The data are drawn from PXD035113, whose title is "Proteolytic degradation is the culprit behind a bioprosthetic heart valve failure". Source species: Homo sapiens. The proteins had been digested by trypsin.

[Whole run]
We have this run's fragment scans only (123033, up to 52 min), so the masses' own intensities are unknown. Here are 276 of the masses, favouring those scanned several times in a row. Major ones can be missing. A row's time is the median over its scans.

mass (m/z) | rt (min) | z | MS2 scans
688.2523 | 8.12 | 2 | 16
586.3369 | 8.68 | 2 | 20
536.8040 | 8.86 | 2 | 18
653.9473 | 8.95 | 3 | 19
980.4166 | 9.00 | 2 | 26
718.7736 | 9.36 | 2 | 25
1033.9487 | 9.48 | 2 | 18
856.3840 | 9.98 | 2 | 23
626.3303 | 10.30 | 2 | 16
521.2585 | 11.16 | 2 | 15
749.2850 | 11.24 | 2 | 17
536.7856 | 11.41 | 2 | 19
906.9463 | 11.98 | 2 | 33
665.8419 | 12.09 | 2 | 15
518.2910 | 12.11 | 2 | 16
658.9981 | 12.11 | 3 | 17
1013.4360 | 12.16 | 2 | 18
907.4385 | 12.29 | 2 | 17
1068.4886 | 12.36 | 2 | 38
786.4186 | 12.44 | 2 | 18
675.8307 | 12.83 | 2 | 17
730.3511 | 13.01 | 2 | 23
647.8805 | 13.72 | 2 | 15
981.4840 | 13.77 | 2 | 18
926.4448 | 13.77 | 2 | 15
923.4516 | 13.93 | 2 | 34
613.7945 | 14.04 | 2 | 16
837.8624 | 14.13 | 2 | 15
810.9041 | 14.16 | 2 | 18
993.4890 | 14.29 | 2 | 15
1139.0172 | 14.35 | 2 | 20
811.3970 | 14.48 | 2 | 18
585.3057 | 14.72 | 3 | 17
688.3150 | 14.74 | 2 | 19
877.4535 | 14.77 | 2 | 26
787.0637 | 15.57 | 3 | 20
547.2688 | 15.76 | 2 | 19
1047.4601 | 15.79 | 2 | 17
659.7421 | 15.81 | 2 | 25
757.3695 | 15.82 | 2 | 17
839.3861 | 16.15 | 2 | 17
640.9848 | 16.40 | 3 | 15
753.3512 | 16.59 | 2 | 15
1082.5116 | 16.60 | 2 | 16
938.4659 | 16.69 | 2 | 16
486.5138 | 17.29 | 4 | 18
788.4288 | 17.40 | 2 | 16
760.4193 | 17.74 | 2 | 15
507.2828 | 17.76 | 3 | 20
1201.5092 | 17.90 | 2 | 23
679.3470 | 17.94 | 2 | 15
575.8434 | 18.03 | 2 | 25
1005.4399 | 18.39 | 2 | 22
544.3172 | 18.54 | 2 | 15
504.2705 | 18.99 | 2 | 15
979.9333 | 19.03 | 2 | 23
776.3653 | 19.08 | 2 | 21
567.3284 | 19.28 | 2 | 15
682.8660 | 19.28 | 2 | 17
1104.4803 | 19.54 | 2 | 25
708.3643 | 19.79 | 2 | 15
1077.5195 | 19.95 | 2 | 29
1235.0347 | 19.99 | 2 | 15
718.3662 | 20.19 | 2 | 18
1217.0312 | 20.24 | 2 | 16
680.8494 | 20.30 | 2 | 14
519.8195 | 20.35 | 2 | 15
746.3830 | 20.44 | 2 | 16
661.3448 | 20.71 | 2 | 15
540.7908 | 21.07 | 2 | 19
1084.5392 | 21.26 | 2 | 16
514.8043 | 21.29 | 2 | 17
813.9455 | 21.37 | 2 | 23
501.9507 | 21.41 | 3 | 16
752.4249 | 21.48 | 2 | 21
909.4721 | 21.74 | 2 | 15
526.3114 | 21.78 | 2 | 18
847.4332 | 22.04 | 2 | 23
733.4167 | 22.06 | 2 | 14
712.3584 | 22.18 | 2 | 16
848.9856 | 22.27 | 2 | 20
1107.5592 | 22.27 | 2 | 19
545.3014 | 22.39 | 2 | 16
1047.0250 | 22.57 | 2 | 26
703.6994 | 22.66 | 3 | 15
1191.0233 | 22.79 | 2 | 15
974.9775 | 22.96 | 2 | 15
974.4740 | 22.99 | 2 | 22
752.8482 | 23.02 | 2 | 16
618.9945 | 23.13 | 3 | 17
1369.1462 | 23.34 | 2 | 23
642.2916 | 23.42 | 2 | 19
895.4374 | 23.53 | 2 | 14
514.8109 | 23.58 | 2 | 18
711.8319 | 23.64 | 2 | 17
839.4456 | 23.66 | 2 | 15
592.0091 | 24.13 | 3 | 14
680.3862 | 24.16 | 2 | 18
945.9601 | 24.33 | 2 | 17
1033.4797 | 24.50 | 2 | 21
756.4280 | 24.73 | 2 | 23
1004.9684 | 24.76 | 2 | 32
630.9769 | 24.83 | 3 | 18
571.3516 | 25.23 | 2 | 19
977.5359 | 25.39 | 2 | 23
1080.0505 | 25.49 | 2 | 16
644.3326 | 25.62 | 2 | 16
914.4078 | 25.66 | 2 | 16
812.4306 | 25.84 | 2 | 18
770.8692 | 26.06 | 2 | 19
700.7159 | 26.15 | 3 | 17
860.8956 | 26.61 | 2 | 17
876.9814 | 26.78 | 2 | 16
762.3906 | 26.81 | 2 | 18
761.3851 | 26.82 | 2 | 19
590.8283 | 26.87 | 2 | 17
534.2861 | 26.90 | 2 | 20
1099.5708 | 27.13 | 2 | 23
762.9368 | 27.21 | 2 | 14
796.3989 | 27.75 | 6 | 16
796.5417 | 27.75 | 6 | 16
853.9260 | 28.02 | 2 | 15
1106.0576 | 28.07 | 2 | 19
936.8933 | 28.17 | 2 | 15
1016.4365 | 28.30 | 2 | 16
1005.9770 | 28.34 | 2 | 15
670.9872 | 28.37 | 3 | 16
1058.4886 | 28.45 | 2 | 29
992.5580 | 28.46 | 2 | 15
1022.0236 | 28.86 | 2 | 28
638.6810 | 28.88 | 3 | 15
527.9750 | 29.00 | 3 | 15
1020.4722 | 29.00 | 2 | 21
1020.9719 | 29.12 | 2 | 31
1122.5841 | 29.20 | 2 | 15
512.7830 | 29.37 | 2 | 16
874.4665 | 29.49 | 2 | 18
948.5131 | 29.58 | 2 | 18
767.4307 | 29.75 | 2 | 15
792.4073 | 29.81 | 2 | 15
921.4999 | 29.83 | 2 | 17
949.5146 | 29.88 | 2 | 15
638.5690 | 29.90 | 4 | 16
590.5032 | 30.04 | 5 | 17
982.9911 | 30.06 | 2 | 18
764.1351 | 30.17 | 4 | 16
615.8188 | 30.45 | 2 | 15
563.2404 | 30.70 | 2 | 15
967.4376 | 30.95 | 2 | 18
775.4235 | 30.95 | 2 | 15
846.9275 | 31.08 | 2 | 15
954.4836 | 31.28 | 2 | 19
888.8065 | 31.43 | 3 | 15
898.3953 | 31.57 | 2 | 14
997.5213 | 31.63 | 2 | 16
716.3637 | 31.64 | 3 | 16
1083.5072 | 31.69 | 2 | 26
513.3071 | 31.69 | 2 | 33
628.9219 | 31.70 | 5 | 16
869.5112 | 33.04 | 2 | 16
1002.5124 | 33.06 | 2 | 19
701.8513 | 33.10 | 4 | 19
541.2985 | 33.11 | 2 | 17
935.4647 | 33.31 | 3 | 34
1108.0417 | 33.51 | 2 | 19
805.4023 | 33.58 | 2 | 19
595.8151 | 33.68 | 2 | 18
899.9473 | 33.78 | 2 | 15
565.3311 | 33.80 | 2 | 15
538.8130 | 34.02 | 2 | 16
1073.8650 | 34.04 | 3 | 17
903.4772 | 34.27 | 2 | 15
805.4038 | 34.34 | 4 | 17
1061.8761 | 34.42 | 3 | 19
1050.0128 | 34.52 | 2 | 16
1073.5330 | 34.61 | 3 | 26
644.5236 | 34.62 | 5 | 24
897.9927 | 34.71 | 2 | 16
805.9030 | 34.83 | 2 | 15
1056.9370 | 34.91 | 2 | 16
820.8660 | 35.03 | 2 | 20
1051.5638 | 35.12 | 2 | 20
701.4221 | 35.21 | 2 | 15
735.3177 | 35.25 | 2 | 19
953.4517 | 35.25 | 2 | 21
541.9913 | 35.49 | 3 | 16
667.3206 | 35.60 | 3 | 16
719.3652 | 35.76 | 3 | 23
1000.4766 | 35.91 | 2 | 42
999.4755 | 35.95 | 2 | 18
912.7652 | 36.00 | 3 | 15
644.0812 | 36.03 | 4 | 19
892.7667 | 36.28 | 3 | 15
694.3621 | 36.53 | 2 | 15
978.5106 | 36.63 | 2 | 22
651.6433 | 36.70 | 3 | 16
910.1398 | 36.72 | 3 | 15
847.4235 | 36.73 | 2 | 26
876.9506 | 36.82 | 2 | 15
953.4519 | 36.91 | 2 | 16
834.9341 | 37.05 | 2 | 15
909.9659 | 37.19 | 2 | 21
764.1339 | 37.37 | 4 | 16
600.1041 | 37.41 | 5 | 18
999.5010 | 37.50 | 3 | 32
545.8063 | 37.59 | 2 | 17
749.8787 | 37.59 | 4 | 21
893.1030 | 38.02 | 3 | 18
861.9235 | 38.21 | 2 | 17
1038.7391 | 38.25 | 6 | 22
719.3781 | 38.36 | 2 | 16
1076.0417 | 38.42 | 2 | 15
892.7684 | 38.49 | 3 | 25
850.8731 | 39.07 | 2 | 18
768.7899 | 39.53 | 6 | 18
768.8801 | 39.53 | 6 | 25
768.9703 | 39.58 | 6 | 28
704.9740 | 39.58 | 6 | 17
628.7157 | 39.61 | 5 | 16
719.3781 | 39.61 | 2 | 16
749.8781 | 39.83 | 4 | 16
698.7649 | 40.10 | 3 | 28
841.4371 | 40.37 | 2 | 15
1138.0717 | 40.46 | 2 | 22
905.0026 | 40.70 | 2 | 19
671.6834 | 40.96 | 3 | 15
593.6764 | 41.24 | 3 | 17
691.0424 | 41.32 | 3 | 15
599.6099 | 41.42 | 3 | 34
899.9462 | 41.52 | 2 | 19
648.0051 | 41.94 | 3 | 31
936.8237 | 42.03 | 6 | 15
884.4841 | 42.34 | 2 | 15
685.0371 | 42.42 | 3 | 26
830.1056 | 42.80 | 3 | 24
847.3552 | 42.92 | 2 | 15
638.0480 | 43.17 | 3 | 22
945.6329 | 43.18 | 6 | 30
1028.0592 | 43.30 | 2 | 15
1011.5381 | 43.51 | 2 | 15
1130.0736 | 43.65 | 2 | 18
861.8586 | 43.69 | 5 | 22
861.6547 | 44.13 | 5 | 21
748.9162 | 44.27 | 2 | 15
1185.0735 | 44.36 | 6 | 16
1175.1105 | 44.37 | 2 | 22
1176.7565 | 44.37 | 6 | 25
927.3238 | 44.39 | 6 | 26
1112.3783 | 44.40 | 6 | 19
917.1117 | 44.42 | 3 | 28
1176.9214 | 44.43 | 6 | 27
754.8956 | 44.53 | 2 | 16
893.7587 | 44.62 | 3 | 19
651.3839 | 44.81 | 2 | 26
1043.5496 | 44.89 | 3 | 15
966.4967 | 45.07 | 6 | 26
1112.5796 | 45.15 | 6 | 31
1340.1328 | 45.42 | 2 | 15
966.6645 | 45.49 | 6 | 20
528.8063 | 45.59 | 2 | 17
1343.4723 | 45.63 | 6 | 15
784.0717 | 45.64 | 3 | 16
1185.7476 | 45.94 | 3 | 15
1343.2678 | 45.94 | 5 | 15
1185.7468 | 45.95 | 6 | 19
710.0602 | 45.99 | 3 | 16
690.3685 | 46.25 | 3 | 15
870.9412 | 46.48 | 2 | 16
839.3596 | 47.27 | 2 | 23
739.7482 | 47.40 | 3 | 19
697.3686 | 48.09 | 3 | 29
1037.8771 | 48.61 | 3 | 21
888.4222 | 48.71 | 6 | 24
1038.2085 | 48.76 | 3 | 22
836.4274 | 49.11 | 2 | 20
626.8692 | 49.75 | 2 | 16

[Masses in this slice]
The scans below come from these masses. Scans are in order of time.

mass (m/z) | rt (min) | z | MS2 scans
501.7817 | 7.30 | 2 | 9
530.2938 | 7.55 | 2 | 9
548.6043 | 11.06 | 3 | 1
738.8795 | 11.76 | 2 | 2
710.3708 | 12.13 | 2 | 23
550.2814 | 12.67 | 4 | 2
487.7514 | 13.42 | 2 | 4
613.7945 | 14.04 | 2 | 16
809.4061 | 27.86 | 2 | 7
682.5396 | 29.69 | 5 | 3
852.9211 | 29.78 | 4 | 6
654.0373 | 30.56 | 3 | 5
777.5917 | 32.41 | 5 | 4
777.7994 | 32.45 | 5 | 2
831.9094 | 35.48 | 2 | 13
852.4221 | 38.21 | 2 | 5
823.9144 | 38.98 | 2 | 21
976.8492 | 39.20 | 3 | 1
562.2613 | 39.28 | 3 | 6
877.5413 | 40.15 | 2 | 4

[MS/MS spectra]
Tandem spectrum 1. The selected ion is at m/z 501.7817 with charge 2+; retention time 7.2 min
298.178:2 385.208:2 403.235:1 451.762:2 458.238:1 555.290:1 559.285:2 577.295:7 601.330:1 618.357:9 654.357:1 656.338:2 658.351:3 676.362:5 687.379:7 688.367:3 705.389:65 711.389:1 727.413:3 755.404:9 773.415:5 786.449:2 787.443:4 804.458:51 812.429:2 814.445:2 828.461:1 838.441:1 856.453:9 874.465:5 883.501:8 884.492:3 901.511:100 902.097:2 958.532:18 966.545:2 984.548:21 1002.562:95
Interpreted peaks: y5 at 618.36; y6 +S at 705.39; y7 +V at 804.46; y8 +P at 901.51; b3 +TPV at 298.18; b4 +S at 385.21; b6 +DR at 656.34; b7 +V at 755.40; b8 +T at 856.45; y5-17 at 601.33; y6-18 at 687.38; y6-17 at 688.37; y7-18 at 786.45; y8-18 at 883.50; y8-17 at 884.49; b8-18 at 838.44; a7 at 727.41; a8 at 828.46; p at 1002.56; internal-VSDR at 458.24; internal-PVSDR at 555.29; internal-PVSDRV at 654.36
Putative peptide: TPVSDRVTK 0.99

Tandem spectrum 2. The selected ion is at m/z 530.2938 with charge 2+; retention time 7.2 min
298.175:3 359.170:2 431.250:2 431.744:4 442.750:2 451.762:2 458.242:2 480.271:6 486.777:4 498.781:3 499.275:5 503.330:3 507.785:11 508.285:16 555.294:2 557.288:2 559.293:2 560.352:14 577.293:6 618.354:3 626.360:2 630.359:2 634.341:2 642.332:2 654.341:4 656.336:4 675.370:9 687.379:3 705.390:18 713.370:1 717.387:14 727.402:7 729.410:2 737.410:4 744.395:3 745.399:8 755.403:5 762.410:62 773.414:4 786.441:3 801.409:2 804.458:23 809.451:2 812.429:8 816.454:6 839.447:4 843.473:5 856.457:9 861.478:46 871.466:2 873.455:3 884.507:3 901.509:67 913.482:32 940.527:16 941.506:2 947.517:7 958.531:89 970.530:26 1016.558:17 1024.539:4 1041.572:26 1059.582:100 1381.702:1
Interpreted peaks: y4 at 560.35; y6 +SD at 762.41; y7 +V at 861.48; y8 +P at 958.53; b3 +TPV at 298.18; b6 +SDR at 656.34; b7 +V at 755.40; b8 +T at 856.46; y6-18 at 744.40; y7-18 at 843.47; y8-18 at 940.53; y8-17 at 941.51; p at 1059.58; internal-SDR at 359.17
Putative peptide: TPVSDRVTK[Carbamidomethyl] 0.45 or TPVSD[Carbamidomethyl]RVTK 0.10 or anything else 0.45
The fragments leave the site open.

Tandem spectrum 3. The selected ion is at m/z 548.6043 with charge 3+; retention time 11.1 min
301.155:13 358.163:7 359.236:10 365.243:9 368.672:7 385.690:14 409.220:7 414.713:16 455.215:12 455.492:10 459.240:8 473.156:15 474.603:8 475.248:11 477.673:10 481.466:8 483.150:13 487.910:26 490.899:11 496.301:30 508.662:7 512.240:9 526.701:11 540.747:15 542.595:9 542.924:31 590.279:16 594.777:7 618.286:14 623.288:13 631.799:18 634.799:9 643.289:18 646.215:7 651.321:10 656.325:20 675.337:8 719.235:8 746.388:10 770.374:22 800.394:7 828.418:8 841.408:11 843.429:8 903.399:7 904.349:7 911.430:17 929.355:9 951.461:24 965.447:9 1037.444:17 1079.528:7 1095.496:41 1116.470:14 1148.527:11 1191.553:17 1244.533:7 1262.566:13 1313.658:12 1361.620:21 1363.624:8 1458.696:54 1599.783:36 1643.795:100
Interpreted peaks: y3 +LAR at 359.24; y4 +H at 496.30; y5 +C[Carbamidomethyl] at 656.33; y6 +N at 770.37; y6^2 at 385.69; y7 +A at 841.41; y10 +EEY at 1262.57; y11 +V at 1361.62; y12 +P at 1458.70; b9 at 1148.53; b10^2 +H at 643.29; y9-17 at 1116.47; y10-18 at 1244.53; p-18^3 at 542.60; p-17^3 at 542.92; p at 1643.80; internal-VEE at 358.16; internal-PVEE at 455.22
Putative peptide: [Carbamidomethyl]-KPVEEYANC[Carbamidomethyl]HLAR 0.55 or K[Carbamidomethyl]PVEEYANC[Carbamidomethyl]HLAR 0.30 or anything else 0.15
The fragments leave the site open.

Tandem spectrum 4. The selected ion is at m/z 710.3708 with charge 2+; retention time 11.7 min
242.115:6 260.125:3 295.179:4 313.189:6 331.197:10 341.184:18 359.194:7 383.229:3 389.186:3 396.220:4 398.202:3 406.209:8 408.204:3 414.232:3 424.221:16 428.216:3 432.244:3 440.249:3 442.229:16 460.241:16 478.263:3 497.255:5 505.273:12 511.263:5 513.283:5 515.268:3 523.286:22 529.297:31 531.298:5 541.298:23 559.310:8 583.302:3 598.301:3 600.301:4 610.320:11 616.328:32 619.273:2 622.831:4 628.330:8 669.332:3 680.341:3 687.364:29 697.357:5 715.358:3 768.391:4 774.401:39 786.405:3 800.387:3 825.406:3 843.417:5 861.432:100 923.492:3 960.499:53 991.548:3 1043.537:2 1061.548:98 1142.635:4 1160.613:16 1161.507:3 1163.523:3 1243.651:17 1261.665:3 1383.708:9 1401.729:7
Interpreted peaks: y3 +SPK at 331.20; y4 +T at 432.24; y5 +P at 529.30; y6 +S at 616.33; y7 +A at 687.36; y8 +S at 774.40; y9 +S at 861.43; y10 +V at 960.50; y11 +T at 1061.55; y12 +V at 1160.61; y13 +T at 1261.67; b3 +GTT at 260.13; b4 +V at 359.19; b5 +T at 460.24; b6 +V at 559.31; y3-18 at 313.19; y4-18 at 414.23; y9-18 at 843.42; y11-18 at 1043.54; y13-18 at 1243.65; y13-17^2 at 622.83; b3-18 at 242.12; b4-18 at 341.18; b5-18 at 442.23; b6-18 at 541.30; b7-18 at 628.33; b8-18 at 715.36; b9-18 at 786.41
Putative peptide: GTTVTVSSASPTSPK 0.99

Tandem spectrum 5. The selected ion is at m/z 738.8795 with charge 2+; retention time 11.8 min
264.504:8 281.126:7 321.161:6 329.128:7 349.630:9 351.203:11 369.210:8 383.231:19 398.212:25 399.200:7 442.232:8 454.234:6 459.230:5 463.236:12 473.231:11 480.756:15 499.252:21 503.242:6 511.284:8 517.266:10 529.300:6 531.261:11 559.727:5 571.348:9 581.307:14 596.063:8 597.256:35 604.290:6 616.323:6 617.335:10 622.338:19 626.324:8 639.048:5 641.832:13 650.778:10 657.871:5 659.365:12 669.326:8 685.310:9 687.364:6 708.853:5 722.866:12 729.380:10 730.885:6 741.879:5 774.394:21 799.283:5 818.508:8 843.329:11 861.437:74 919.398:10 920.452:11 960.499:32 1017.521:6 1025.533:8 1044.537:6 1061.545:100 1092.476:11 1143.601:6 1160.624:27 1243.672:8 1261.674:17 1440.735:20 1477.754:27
Compared with scan 4, the neutral mass is about 57.02 Da heavier. Shared peaks include scan 4's y5, y7, y8, y10, y11, y12 and y13. Moved by the same mass: scan 4's b5 to 517.27, b6 to 616.32.
Interpreted peaks: y5 at 529.30; y7 +AS at 687.36; y8 +S at 774.39; y10 +VS at 960.50; y10^2 at 480.76; y11 +T at 1061.55; y12 +V at 1160.62; y13 +T at 1261.67; b5 at 517.27; b6 +V at 616.32; b9 +SSA at 861.44; y5-18 at 511.28; y11-17 at 1044.54; y12-17 at 1143.60; y13-18 at 1243.67; y13-18^2 at 622.34; b5-18 at 499.25
Putative peptide: [Carbamidomethyl]-GTTVTVSSASPTSPK 0.65 or anything else 0.35

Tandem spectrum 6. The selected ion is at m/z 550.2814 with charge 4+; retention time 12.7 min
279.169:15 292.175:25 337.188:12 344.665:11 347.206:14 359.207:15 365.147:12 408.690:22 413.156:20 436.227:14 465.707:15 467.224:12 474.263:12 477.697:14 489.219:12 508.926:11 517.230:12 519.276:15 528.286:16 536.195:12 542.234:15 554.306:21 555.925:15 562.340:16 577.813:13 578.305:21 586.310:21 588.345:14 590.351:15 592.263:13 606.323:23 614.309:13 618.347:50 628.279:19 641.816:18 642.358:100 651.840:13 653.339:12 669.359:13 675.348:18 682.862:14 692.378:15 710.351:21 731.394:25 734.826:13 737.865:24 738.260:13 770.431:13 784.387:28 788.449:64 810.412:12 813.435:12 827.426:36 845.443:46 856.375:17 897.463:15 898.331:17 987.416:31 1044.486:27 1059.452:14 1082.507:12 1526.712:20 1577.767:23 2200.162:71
Interpreted peaks: nothing assigned
Putative peptide: unidentified

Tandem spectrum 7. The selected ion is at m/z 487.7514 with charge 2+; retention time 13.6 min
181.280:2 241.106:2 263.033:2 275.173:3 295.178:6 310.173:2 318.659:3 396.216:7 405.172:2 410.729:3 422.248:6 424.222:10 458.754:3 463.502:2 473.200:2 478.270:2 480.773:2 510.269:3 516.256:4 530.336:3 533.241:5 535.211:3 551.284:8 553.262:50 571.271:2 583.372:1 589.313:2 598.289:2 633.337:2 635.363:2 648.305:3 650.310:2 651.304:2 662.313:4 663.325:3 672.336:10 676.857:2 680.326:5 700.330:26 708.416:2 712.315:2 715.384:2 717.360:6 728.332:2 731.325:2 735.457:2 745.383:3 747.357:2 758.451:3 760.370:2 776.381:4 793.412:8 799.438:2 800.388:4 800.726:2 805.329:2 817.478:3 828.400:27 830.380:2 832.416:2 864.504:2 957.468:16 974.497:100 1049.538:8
Interpreted peaks: nothing assigned
Putative peptide: no reliable match

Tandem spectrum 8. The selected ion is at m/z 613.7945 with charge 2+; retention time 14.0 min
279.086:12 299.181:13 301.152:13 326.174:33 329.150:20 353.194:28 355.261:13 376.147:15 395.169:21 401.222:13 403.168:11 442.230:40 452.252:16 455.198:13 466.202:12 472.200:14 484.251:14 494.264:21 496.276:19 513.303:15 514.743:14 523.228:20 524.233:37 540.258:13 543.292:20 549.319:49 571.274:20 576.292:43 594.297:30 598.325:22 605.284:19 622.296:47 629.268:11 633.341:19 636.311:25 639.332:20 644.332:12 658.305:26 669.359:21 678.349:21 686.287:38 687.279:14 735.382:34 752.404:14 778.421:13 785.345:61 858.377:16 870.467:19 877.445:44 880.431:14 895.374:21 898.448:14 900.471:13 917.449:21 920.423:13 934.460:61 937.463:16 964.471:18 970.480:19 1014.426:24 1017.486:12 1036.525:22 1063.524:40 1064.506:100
Interpreted peaks: y2 +FY at 329.15; y3 +I at 442.23; y5 +GV at 598.33; b3 +TWD at 403.17; b5 +PE at 629.27; b6 +G at 686.29; b7 +V at 785.35; b8 +I at 898.45; b8-18 at 880.43; p-17^2 at 605.28
Putative peptide: TWDPEGVIFY 0.90

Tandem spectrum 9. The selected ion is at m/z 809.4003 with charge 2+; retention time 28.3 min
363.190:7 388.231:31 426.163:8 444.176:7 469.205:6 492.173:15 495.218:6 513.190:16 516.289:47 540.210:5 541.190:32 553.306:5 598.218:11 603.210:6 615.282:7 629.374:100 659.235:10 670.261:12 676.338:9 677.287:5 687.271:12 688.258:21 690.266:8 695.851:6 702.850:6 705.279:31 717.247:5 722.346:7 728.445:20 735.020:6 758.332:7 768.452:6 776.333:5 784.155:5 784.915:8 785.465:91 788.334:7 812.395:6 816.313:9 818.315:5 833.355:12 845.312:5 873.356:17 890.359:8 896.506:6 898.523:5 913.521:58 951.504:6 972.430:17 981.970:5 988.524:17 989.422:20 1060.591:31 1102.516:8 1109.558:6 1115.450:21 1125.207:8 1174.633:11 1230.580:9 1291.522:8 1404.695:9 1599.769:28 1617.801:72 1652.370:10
Interpreted peaks: y3 +NVR at 388.23; y4 +Q at 516.29; y5 +L at 629.37; y6 +V at 728.45; y7 +G at 785.47; y8 +Q at 913.52; y9 +F at 1060.59; y10 +N at 1174.63; y12 +N[Deamidated]D at 1404.70; y12^2 at 702.85; b5 at 444.18; b7 +NF at 705.28; b8 +Q at 833.36; b9 +G at 890.36; b10 +V at 989.42; b11 +L at 1102.52; b12 +Q at 1230.58; y8-17 at 896.51; b5-18 at 426.16; b6-18 at 540.21; b6-17 at 541.19; b7-18 at 687.27; b7-17 at 688.26; b8-17 at 816.31; a7 at 677.29; p at 1617.80; internal-N[Deamidated]DNF at 492.17
Putative peptide: GGVN[Deamidated]DNFQGVLQNVR 0.98

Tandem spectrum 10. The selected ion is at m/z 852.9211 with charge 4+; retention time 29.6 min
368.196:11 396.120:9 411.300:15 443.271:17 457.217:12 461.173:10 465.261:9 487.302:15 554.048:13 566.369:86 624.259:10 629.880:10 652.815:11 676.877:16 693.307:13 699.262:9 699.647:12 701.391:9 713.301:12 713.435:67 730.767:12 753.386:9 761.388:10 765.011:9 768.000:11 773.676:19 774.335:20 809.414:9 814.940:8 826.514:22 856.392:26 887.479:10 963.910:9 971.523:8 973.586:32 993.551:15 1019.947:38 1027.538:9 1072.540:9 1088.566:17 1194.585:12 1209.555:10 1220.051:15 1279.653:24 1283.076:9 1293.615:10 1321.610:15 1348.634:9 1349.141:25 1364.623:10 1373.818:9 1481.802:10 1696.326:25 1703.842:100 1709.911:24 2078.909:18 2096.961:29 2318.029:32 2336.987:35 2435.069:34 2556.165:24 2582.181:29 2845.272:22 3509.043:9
Interpreted peaks: y5 at 566.37; y6 +F at 713.44; y7 +L at 826.51; y8 +F at 973.59; y8^2 at 487.30; b7 at 761.39; b18^2 at 1019.95; b22 at 2336.99; b25^2 +VFL at 1348.63; y13-18^2 at 676.88; b19-17 at 2078.91; b23-18^2 at 1209.56; b24-18^2 at 1283.08; internal-PPC[Carbamidomethyl]PSC[Carbamidomethyl] at 699.26; b25^2 M+1 at 1349.14
Putative peptide: VESKYGPPC[Carbamidomethyl]PSC[Carbamidomethyl]PAPEFLGGPSVFLFPPKPK plus a sodium ion in place of a proton (+21.982 Da), site not determined 0.40 or anything else 0.60

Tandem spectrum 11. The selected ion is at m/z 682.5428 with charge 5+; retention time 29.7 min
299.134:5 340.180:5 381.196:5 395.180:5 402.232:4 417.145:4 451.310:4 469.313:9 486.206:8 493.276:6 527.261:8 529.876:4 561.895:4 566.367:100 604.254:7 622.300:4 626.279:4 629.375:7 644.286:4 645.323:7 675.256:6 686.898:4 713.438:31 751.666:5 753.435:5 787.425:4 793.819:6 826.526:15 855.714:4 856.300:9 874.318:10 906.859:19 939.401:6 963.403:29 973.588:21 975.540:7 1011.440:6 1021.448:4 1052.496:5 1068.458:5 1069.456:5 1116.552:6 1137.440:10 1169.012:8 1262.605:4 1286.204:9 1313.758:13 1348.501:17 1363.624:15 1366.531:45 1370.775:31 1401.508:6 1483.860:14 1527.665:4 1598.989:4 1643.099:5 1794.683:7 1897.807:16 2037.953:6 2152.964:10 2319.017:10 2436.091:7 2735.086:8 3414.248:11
Interpreted peaks: y4 at 469.31; y5 +P at 566.37; y6 +F at 713.44; y7 +L at 826.53; y8 +F at 973.59; y12 at 1313.76; y13 +G at 1370.78; y14 +L at 1483.86; y18^2 at 975.54; b7^2 at 381.20; b17^2 at 963.40; b20 +LGG at 2152.96; b22^2 +PS at 1169.01; b23 +V at 2436.09; b18-17^2 at 1011.44; b20-17^2 at 1068.46; b22-18 at 2319.02; internal-GGPS at 299.13
Putative peptide: VESKYGPPC[Carbamidomethyl]PSC[Carbamidomethyl]PAPEFLGGPSVFLFPPKPK + a sodium ion in place of a proton (+21.982 Da) (site open) 0.40 or anything else 0.60

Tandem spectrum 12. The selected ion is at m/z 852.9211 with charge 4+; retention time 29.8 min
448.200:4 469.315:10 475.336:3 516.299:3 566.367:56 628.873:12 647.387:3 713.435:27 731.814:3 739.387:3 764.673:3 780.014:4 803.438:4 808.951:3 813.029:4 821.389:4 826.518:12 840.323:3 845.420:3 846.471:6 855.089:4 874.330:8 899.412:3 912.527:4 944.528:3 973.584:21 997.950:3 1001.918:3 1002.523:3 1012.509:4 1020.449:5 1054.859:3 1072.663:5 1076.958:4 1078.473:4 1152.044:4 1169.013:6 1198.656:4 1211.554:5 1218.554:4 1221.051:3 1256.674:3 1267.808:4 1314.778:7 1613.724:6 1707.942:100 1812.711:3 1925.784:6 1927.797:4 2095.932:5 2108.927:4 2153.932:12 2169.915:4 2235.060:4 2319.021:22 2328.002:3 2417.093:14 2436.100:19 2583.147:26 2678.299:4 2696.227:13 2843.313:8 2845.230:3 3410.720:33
Interpreted peaks: y4 at 469.32; y5 +P at 566.37; y6 +F at 713.44; y7 +L at 826.52; y8 +F at 973.58; y9 +V at 1072.66; y11^2 +PS at 628.87; b17 at 1925.78; b19 +LG at 2095.93; b20^2 +G at 1076.96; b22^2 +PS at 1169.01; b23 +V at 2436.10; b23^2 at 1218.55; b24 +F at 2583.15; b25 +L at 2696.23; b26 +F at 2843.31; b22-18 at 2319.02
Putative peptide: VESKYGPPC[Carbamidomethyl]PSC[Carbamidomethyl]PAPEFLGGPSVFLFPPKPK, carrying a sodium ion in place of a proton (+21.982 Da) at an undetermined site 0.40 or anything else 0.60

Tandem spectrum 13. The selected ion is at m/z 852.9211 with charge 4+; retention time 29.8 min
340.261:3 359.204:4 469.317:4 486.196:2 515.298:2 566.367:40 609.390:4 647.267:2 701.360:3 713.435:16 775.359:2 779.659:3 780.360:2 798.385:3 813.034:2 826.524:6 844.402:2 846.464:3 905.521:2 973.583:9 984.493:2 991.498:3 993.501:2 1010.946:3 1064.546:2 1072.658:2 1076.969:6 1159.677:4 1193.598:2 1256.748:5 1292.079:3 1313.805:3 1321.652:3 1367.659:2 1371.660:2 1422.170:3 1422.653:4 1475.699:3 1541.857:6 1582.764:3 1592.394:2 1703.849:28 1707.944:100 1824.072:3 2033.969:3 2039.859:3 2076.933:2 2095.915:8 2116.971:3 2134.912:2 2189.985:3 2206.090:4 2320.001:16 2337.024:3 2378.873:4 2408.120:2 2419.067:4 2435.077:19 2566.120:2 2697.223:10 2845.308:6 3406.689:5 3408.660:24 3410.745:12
Interpreted peaks: y4 at 469.32; y5 +P at 566.37; y6 +F at 713.44; y7 +L at 826.52; y8 +F at 973.58; y9 +V at 1072.66; y10 +S at 1159.68; y11 +P at 1256.75; b19 at 2095.92; b20^2 +G at 1076.97; b22 +PS at 2337.02; b24^2 +VF at 1292.08; b26^2 +LF at 1422.17; b18-18^2 at 1010.95; b20-18 at 2134.91; b22-17 at 2320.00; b23-17 at 2419.07; b24-17 at 2566.12; p at 3408.66
Putative peptide: VESKYGPPC[Carbamidomethyl]PSC[Carbamidomethyl]PAPEFLGGPSVFLFPPKPK plus a sodium ion in place of a proton (+21.982 Da), site not determined 0.40 or anything else 0.60

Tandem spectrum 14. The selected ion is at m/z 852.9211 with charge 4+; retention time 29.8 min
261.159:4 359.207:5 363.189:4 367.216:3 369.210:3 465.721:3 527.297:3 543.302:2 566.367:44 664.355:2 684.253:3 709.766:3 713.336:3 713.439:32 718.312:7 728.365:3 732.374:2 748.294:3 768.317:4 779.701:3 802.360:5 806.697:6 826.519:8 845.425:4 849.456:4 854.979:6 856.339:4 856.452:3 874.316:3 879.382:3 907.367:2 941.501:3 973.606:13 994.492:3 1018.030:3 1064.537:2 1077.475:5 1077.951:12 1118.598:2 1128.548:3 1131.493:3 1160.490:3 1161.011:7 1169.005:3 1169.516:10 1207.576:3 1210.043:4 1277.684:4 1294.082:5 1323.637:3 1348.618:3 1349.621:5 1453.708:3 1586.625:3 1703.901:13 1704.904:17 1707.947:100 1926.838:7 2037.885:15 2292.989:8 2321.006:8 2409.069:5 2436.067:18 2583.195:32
Interpreted peaks: nothing assigned
Putative peptide: none found

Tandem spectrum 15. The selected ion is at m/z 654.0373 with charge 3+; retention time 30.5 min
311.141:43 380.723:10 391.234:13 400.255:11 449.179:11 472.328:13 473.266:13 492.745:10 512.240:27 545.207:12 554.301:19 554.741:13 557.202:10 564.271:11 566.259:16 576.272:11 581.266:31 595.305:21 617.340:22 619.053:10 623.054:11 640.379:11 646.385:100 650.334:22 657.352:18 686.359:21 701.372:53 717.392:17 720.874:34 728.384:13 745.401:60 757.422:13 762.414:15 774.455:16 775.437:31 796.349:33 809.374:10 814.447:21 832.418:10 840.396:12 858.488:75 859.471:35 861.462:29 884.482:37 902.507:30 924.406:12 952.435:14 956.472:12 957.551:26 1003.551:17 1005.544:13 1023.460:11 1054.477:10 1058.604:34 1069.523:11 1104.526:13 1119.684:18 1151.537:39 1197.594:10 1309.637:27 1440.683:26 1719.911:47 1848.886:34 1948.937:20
Interpreted peaks: y4 at 472.33; y6 +SS at 646.39; y7 +Q at 774.46; y8 +Q at 902.51; y9 +T at 1003.55; b5 at 617.34; b6 +Q at 745.40; b7 +L at 858.49; b8 +V at 957.55; b9 +T at 1058.60; b12^2 +QQS at 701.37; y7-17 at 757.42; y8-18 at 884.48; b6-17 at 728.38
Putative peptide: FRELAQLVTQQSSLIAR 0.99

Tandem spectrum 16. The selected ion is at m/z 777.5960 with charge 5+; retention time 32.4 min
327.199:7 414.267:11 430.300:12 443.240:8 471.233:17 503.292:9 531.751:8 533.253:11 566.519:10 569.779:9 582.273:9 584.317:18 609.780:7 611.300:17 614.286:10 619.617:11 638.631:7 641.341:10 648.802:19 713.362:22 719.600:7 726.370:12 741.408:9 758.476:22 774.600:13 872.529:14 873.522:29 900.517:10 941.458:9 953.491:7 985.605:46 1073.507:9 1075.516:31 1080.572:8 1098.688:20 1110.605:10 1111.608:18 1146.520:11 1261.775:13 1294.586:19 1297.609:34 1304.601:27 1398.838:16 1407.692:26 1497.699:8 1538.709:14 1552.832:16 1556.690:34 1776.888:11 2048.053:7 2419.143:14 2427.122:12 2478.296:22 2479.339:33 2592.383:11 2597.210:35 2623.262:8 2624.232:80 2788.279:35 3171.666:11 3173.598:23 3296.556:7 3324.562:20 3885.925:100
Interpreted peaks: y4 at 430.30; y8 at 758.48; y9 +N at 872.53; y10 +L at 985.61; y11 +I at 1098.69; y12 +Y at 1261.78; y13 +H at 1398.84; y21^2 at 1110.61; b4 at 471.23; b5 +L at 584.32; b6 +E at 713.36; b8 +PM at 941.46; b11 +SHE at 1294.59; b12 +L at 1407.69; b26-18^2 at 1497.70; b30-17 at 3324.56; a4 at 443.24
Putative peptide: SFVHLEPMSHELPC[Carbamidomethyl]GH[Oxidation]TQ[Ammonia-loss]TVQAHYILNGGTLLGLK 0.15 or SFVHLEPMSHELPC[Carbamidomethyl]GHTQ[Ammonia-loss]TVQAH[Oxidation]YILNGGTLLGLK 0.15 or SFVHLEPMSHELP[Oxidation]C[Carbamidomethyl]GHTQ[Ammonia-loss]TVQAHYILNGGTLLGLK 0.10 or anything else 0.60
The fragments leave the site open.

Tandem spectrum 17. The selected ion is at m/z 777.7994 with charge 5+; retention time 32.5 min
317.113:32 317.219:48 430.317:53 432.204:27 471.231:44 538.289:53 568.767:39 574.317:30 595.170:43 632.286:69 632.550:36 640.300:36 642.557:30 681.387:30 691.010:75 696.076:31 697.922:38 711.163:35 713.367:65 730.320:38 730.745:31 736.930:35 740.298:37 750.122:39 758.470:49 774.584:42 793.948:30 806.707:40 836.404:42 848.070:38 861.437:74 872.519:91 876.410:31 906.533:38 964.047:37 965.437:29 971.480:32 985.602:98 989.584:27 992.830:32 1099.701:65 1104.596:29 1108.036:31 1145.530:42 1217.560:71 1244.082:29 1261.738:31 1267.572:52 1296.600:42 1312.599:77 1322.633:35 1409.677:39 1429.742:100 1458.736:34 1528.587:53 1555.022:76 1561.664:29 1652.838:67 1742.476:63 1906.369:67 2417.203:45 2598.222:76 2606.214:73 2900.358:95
Interpreted peaks: y3 +GLK at 317.22; y8 at 758.47; y9 +N at 872.52; y10 +L at 985.60; y12 +YI at 1261.74; y32^5 at 711.16; b4 at 471.23; b6 +LE at 713.37; b11^3 at 432.20; b22^2 at 1244.08; b23^2 +H at 1312.60; b25 +YI at 2900.36; b23-18 at 2606.21
Putative peptide: SFVHLEPMSHELPC[Carbamidomethyl]GHTQTVQAHYILNGGTLLGLK 0.90

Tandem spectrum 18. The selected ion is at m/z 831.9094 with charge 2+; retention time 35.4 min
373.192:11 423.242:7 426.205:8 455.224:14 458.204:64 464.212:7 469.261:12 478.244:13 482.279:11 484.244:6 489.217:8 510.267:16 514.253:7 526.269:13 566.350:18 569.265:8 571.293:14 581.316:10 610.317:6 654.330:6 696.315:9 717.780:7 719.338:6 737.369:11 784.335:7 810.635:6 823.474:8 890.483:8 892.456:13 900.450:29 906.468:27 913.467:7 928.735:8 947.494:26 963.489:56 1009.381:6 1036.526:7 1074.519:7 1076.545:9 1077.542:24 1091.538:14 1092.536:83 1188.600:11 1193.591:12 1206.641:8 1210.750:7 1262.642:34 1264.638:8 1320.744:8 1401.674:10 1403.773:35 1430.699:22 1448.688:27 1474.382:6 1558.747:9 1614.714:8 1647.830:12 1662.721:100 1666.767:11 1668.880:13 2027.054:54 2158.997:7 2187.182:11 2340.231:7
Interpreted peaks: nothing assigned
Putative peptide: not identified

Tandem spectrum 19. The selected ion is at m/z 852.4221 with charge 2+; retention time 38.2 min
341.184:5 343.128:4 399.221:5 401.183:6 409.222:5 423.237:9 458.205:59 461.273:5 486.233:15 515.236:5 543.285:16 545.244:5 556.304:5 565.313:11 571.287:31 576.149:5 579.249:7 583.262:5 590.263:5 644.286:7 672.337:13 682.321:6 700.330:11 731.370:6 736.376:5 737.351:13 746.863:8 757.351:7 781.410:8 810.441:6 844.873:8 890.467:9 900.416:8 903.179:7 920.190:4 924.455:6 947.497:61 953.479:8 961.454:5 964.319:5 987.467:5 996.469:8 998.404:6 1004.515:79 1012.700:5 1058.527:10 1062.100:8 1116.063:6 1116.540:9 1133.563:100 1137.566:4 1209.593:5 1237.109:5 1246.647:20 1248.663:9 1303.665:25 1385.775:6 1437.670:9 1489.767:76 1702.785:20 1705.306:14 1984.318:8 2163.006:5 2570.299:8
Interpreted peaks: y3 +FTR at 423.24; y5 +AA at 565.31; y6 +D[Carbamidomethyl] at 737.35; y8 +PI at 947.50; y9 +G at 1004.52; y10 +E at 1133.56; y11 +I at 1246.65; y12 +G at 1303.67; y13 +W at 1489.77; b3 +DVW at 401.18; b4 +G at 458.21; b5 +I at 571.29; b6 +E at 700.33; b7 +G at 757.35; y10-17 at 1116.54; y13-18^2 at 736.38; b6-18 at 682.32; a6 at 672.34; internal-WGIE at 486.23
Putative peptide: DVWGIEGPID[Carbamidomethyl]AAFTR 0.90

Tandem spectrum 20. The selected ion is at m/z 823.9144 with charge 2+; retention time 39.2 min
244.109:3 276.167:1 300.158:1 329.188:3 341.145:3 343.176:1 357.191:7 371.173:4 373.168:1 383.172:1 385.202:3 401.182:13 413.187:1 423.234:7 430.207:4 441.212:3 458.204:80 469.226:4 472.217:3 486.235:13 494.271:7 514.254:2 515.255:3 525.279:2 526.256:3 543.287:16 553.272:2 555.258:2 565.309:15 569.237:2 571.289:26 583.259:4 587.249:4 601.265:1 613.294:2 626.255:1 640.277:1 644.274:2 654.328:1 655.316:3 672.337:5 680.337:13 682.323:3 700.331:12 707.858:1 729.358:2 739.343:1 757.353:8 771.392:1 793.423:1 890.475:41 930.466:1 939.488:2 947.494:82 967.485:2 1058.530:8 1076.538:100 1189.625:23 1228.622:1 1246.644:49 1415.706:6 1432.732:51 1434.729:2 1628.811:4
Against scan 19, this peptide measures about 57.02 Da lighter. Shared peaks include that scan's b3, b4, b5, b6, b7, y3 and y5. Shifted by that mass: scan 19's y6 to 680.34, y8 to 890.48, y9 to 947.49, y10 to 1076.54, y11 to 1189.63.
Interpreted peaks: y2 +TR at 276.17; y3 +F at 423.23; y4 +A at 494.27; y5 +A at 565.31; y6 +D at 680.34; y7 +I at 793.42; y8 +P at 890.48; y9 +G at 947.49; y10 +E at 1076.54; y11 +I at 1189.63; y12 +G at 1246.64; y13 +W at 1432.73; b3 +DVW at 401.18; b4 +G at 458.20; b5 +I at 571.29; b6 +E at 700.33; b7 +G at 757.35; b9 +PI at 967.49; y9-17 at 930.47; y10-18 at 1058.53; y13-17 at 1415.71; y13-18^2 at 707.86; b3-18 at 383.17; b5-18 at 553.27; b6-18 at 682.32; b7-18 at 739.34; a4 at 430.21; a6 at 672.34; a7 at 729.36; a9 at 939.49; internal-WG at 244.11; internal-GIE at 300.16; internal-VWG at 343.18; internal-WGI at 357.19; internal-WGIE at 486.24
Putative peptide: DVWGIEGPIDAAFTR 0.99

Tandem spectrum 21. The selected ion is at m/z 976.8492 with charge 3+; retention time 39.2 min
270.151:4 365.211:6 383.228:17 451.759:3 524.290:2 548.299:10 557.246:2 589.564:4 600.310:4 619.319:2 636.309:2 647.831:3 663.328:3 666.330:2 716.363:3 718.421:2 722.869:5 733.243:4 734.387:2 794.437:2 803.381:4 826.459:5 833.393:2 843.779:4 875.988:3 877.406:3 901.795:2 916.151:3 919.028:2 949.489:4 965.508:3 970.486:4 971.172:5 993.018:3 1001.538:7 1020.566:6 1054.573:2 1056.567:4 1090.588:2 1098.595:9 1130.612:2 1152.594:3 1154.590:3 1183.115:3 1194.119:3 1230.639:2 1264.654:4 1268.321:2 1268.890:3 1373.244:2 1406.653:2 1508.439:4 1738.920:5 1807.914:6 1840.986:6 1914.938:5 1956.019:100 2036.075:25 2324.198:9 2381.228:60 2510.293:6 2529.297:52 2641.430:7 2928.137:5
Interpreted peaks: y15^2 at 826.46; y16^2 +V at 875.99; y21^2 at 1054.57; y23 +ES at 2324.20; y24 +G at 2381.23; y25^2 +F at 1264.65; b19 at 1840.99; y25-18 at 2510.29; b4-18 at 383.23; b7-18 at 716.36; p-17^3 at 971.17
Putative peptide: SVTLFGESAGAASVSLHLLSPGSHSLFTR 0.90

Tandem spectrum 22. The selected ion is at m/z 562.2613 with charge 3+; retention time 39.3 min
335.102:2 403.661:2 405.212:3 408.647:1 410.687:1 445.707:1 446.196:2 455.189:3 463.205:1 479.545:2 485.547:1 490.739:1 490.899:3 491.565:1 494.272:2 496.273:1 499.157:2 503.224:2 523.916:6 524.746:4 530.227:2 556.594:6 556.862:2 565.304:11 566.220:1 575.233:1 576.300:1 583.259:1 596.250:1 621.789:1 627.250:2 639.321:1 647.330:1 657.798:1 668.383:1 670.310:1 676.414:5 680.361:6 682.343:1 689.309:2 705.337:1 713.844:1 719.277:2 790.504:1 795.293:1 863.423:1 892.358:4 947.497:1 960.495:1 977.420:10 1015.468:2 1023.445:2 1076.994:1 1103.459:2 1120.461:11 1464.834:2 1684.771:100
Interpreted peaks: y4 at 494.27; y5 +A at 565.30; y9 at 947.50; b7 at 795.29; b8 +P at 892.36; b10 +ID at 1120.46; p-17^3 at 556.59; p at 1684.77
Putative peptide: DVWGIEGPIDAAFTR with a calcium ion in place of two protons (+37.947 Da) (unlocalised) 0.40 or anything else 0.60

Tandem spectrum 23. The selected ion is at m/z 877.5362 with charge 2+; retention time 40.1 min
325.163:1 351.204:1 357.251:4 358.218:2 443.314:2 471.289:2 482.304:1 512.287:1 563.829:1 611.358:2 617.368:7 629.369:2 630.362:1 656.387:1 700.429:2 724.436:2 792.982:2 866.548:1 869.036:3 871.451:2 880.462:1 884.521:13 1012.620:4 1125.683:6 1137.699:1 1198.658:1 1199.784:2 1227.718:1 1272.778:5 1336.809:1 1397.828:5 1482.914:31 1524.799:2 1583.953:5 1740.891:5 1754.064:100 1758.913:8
Interpreted peaks: y3 +PIK at 357.25; y5 +PY at 617.37; y8 +PGI at 884.52; y9 +K at 1012.62; y11 +FL at 1272.78; y13 +PL at 1482.91; y14 +T at 1583.95; b5 at 482.30; b6 +F at 629.37; b11 at 1137.70; b13 +PY at 1397.83; b4-18 at 351.20; b6-18 at 611.36; b7-18 at 724.44; p-17^2 at 869.04; p at 1754.06
Putative peptide: VATPLFLKPGIPYPIK 0.99

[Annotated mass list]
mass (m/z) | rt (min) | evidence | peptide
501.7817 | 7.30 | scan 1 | TPVSDRVTK
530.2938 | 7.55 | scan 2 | TPVSDRVTK[Carbamidomethyl] (only a guess)
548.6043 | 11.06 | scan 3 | [Carbamidomethyl]-KPVEEYANC[Carbamidomethyl]HLAR (site uncertain)
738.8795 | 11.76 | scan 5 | [Carbamidomethyl]-GTTVTVSSASPTSPK (uncertain)
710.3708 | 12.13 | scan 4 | GTTVTVSSASPTSPK
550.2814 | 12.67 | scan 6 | unlabelled
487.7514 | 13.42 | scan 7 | unlabelled
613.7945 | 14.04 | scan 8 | TWDPEGVIFY
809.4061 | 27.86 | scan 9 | GGVN[Deamidated]DNFQGVLQNVR
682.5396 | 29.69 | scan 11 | VESKYGPPC[Carbamidomethyl]PSC[Carbamidomethyl]PAPEFLGGPSVFLFPPKPK, carrying a sodium ion in place of a proton (+21.982 Da) at an undetermined site (only a guess)
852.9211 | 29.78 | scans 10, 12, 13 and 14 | VESKYGPPC[Carbamidomethyl]PSC[Carbamidomethyl]PAPEFLGGPSVFLFPPKPK plus a sodium ion in place of a proton (+21.982 Da), site not determined (only a guess)
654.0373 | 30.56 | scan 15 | FRELAQLVTQQSSLIAR
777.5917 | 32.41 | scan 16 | SFVHLEPMSHELPC[Carbamidomethyl]GH[Oxidation]TQ[Ammonia-loss]TVQAHYILNGGTLLGLK (only a guess)
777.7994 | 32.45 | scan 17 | SFVHLEPMSHELPC[Carbamidomethyl]GHTQTVQAHYILNGGTLLGLK
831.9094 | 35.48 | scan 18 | unlabelled
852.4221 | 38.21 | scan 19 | DVWGIEGPID[Carbamidomethyl]AAFTR
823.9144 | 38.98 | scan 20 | DVWGIEGPIDAAFTR
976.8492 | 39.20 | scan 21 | SVTLFGESAGAASVSLHLLSPGSHSLFTR
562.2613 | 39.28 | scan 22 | DVWGIEGPIDAAFTR, carrying a calcium ion in place of two protons (+37.947 Da) at an undetermined site (only a guess)
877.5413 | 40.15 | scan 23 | VATPLFLKPGIPYPIK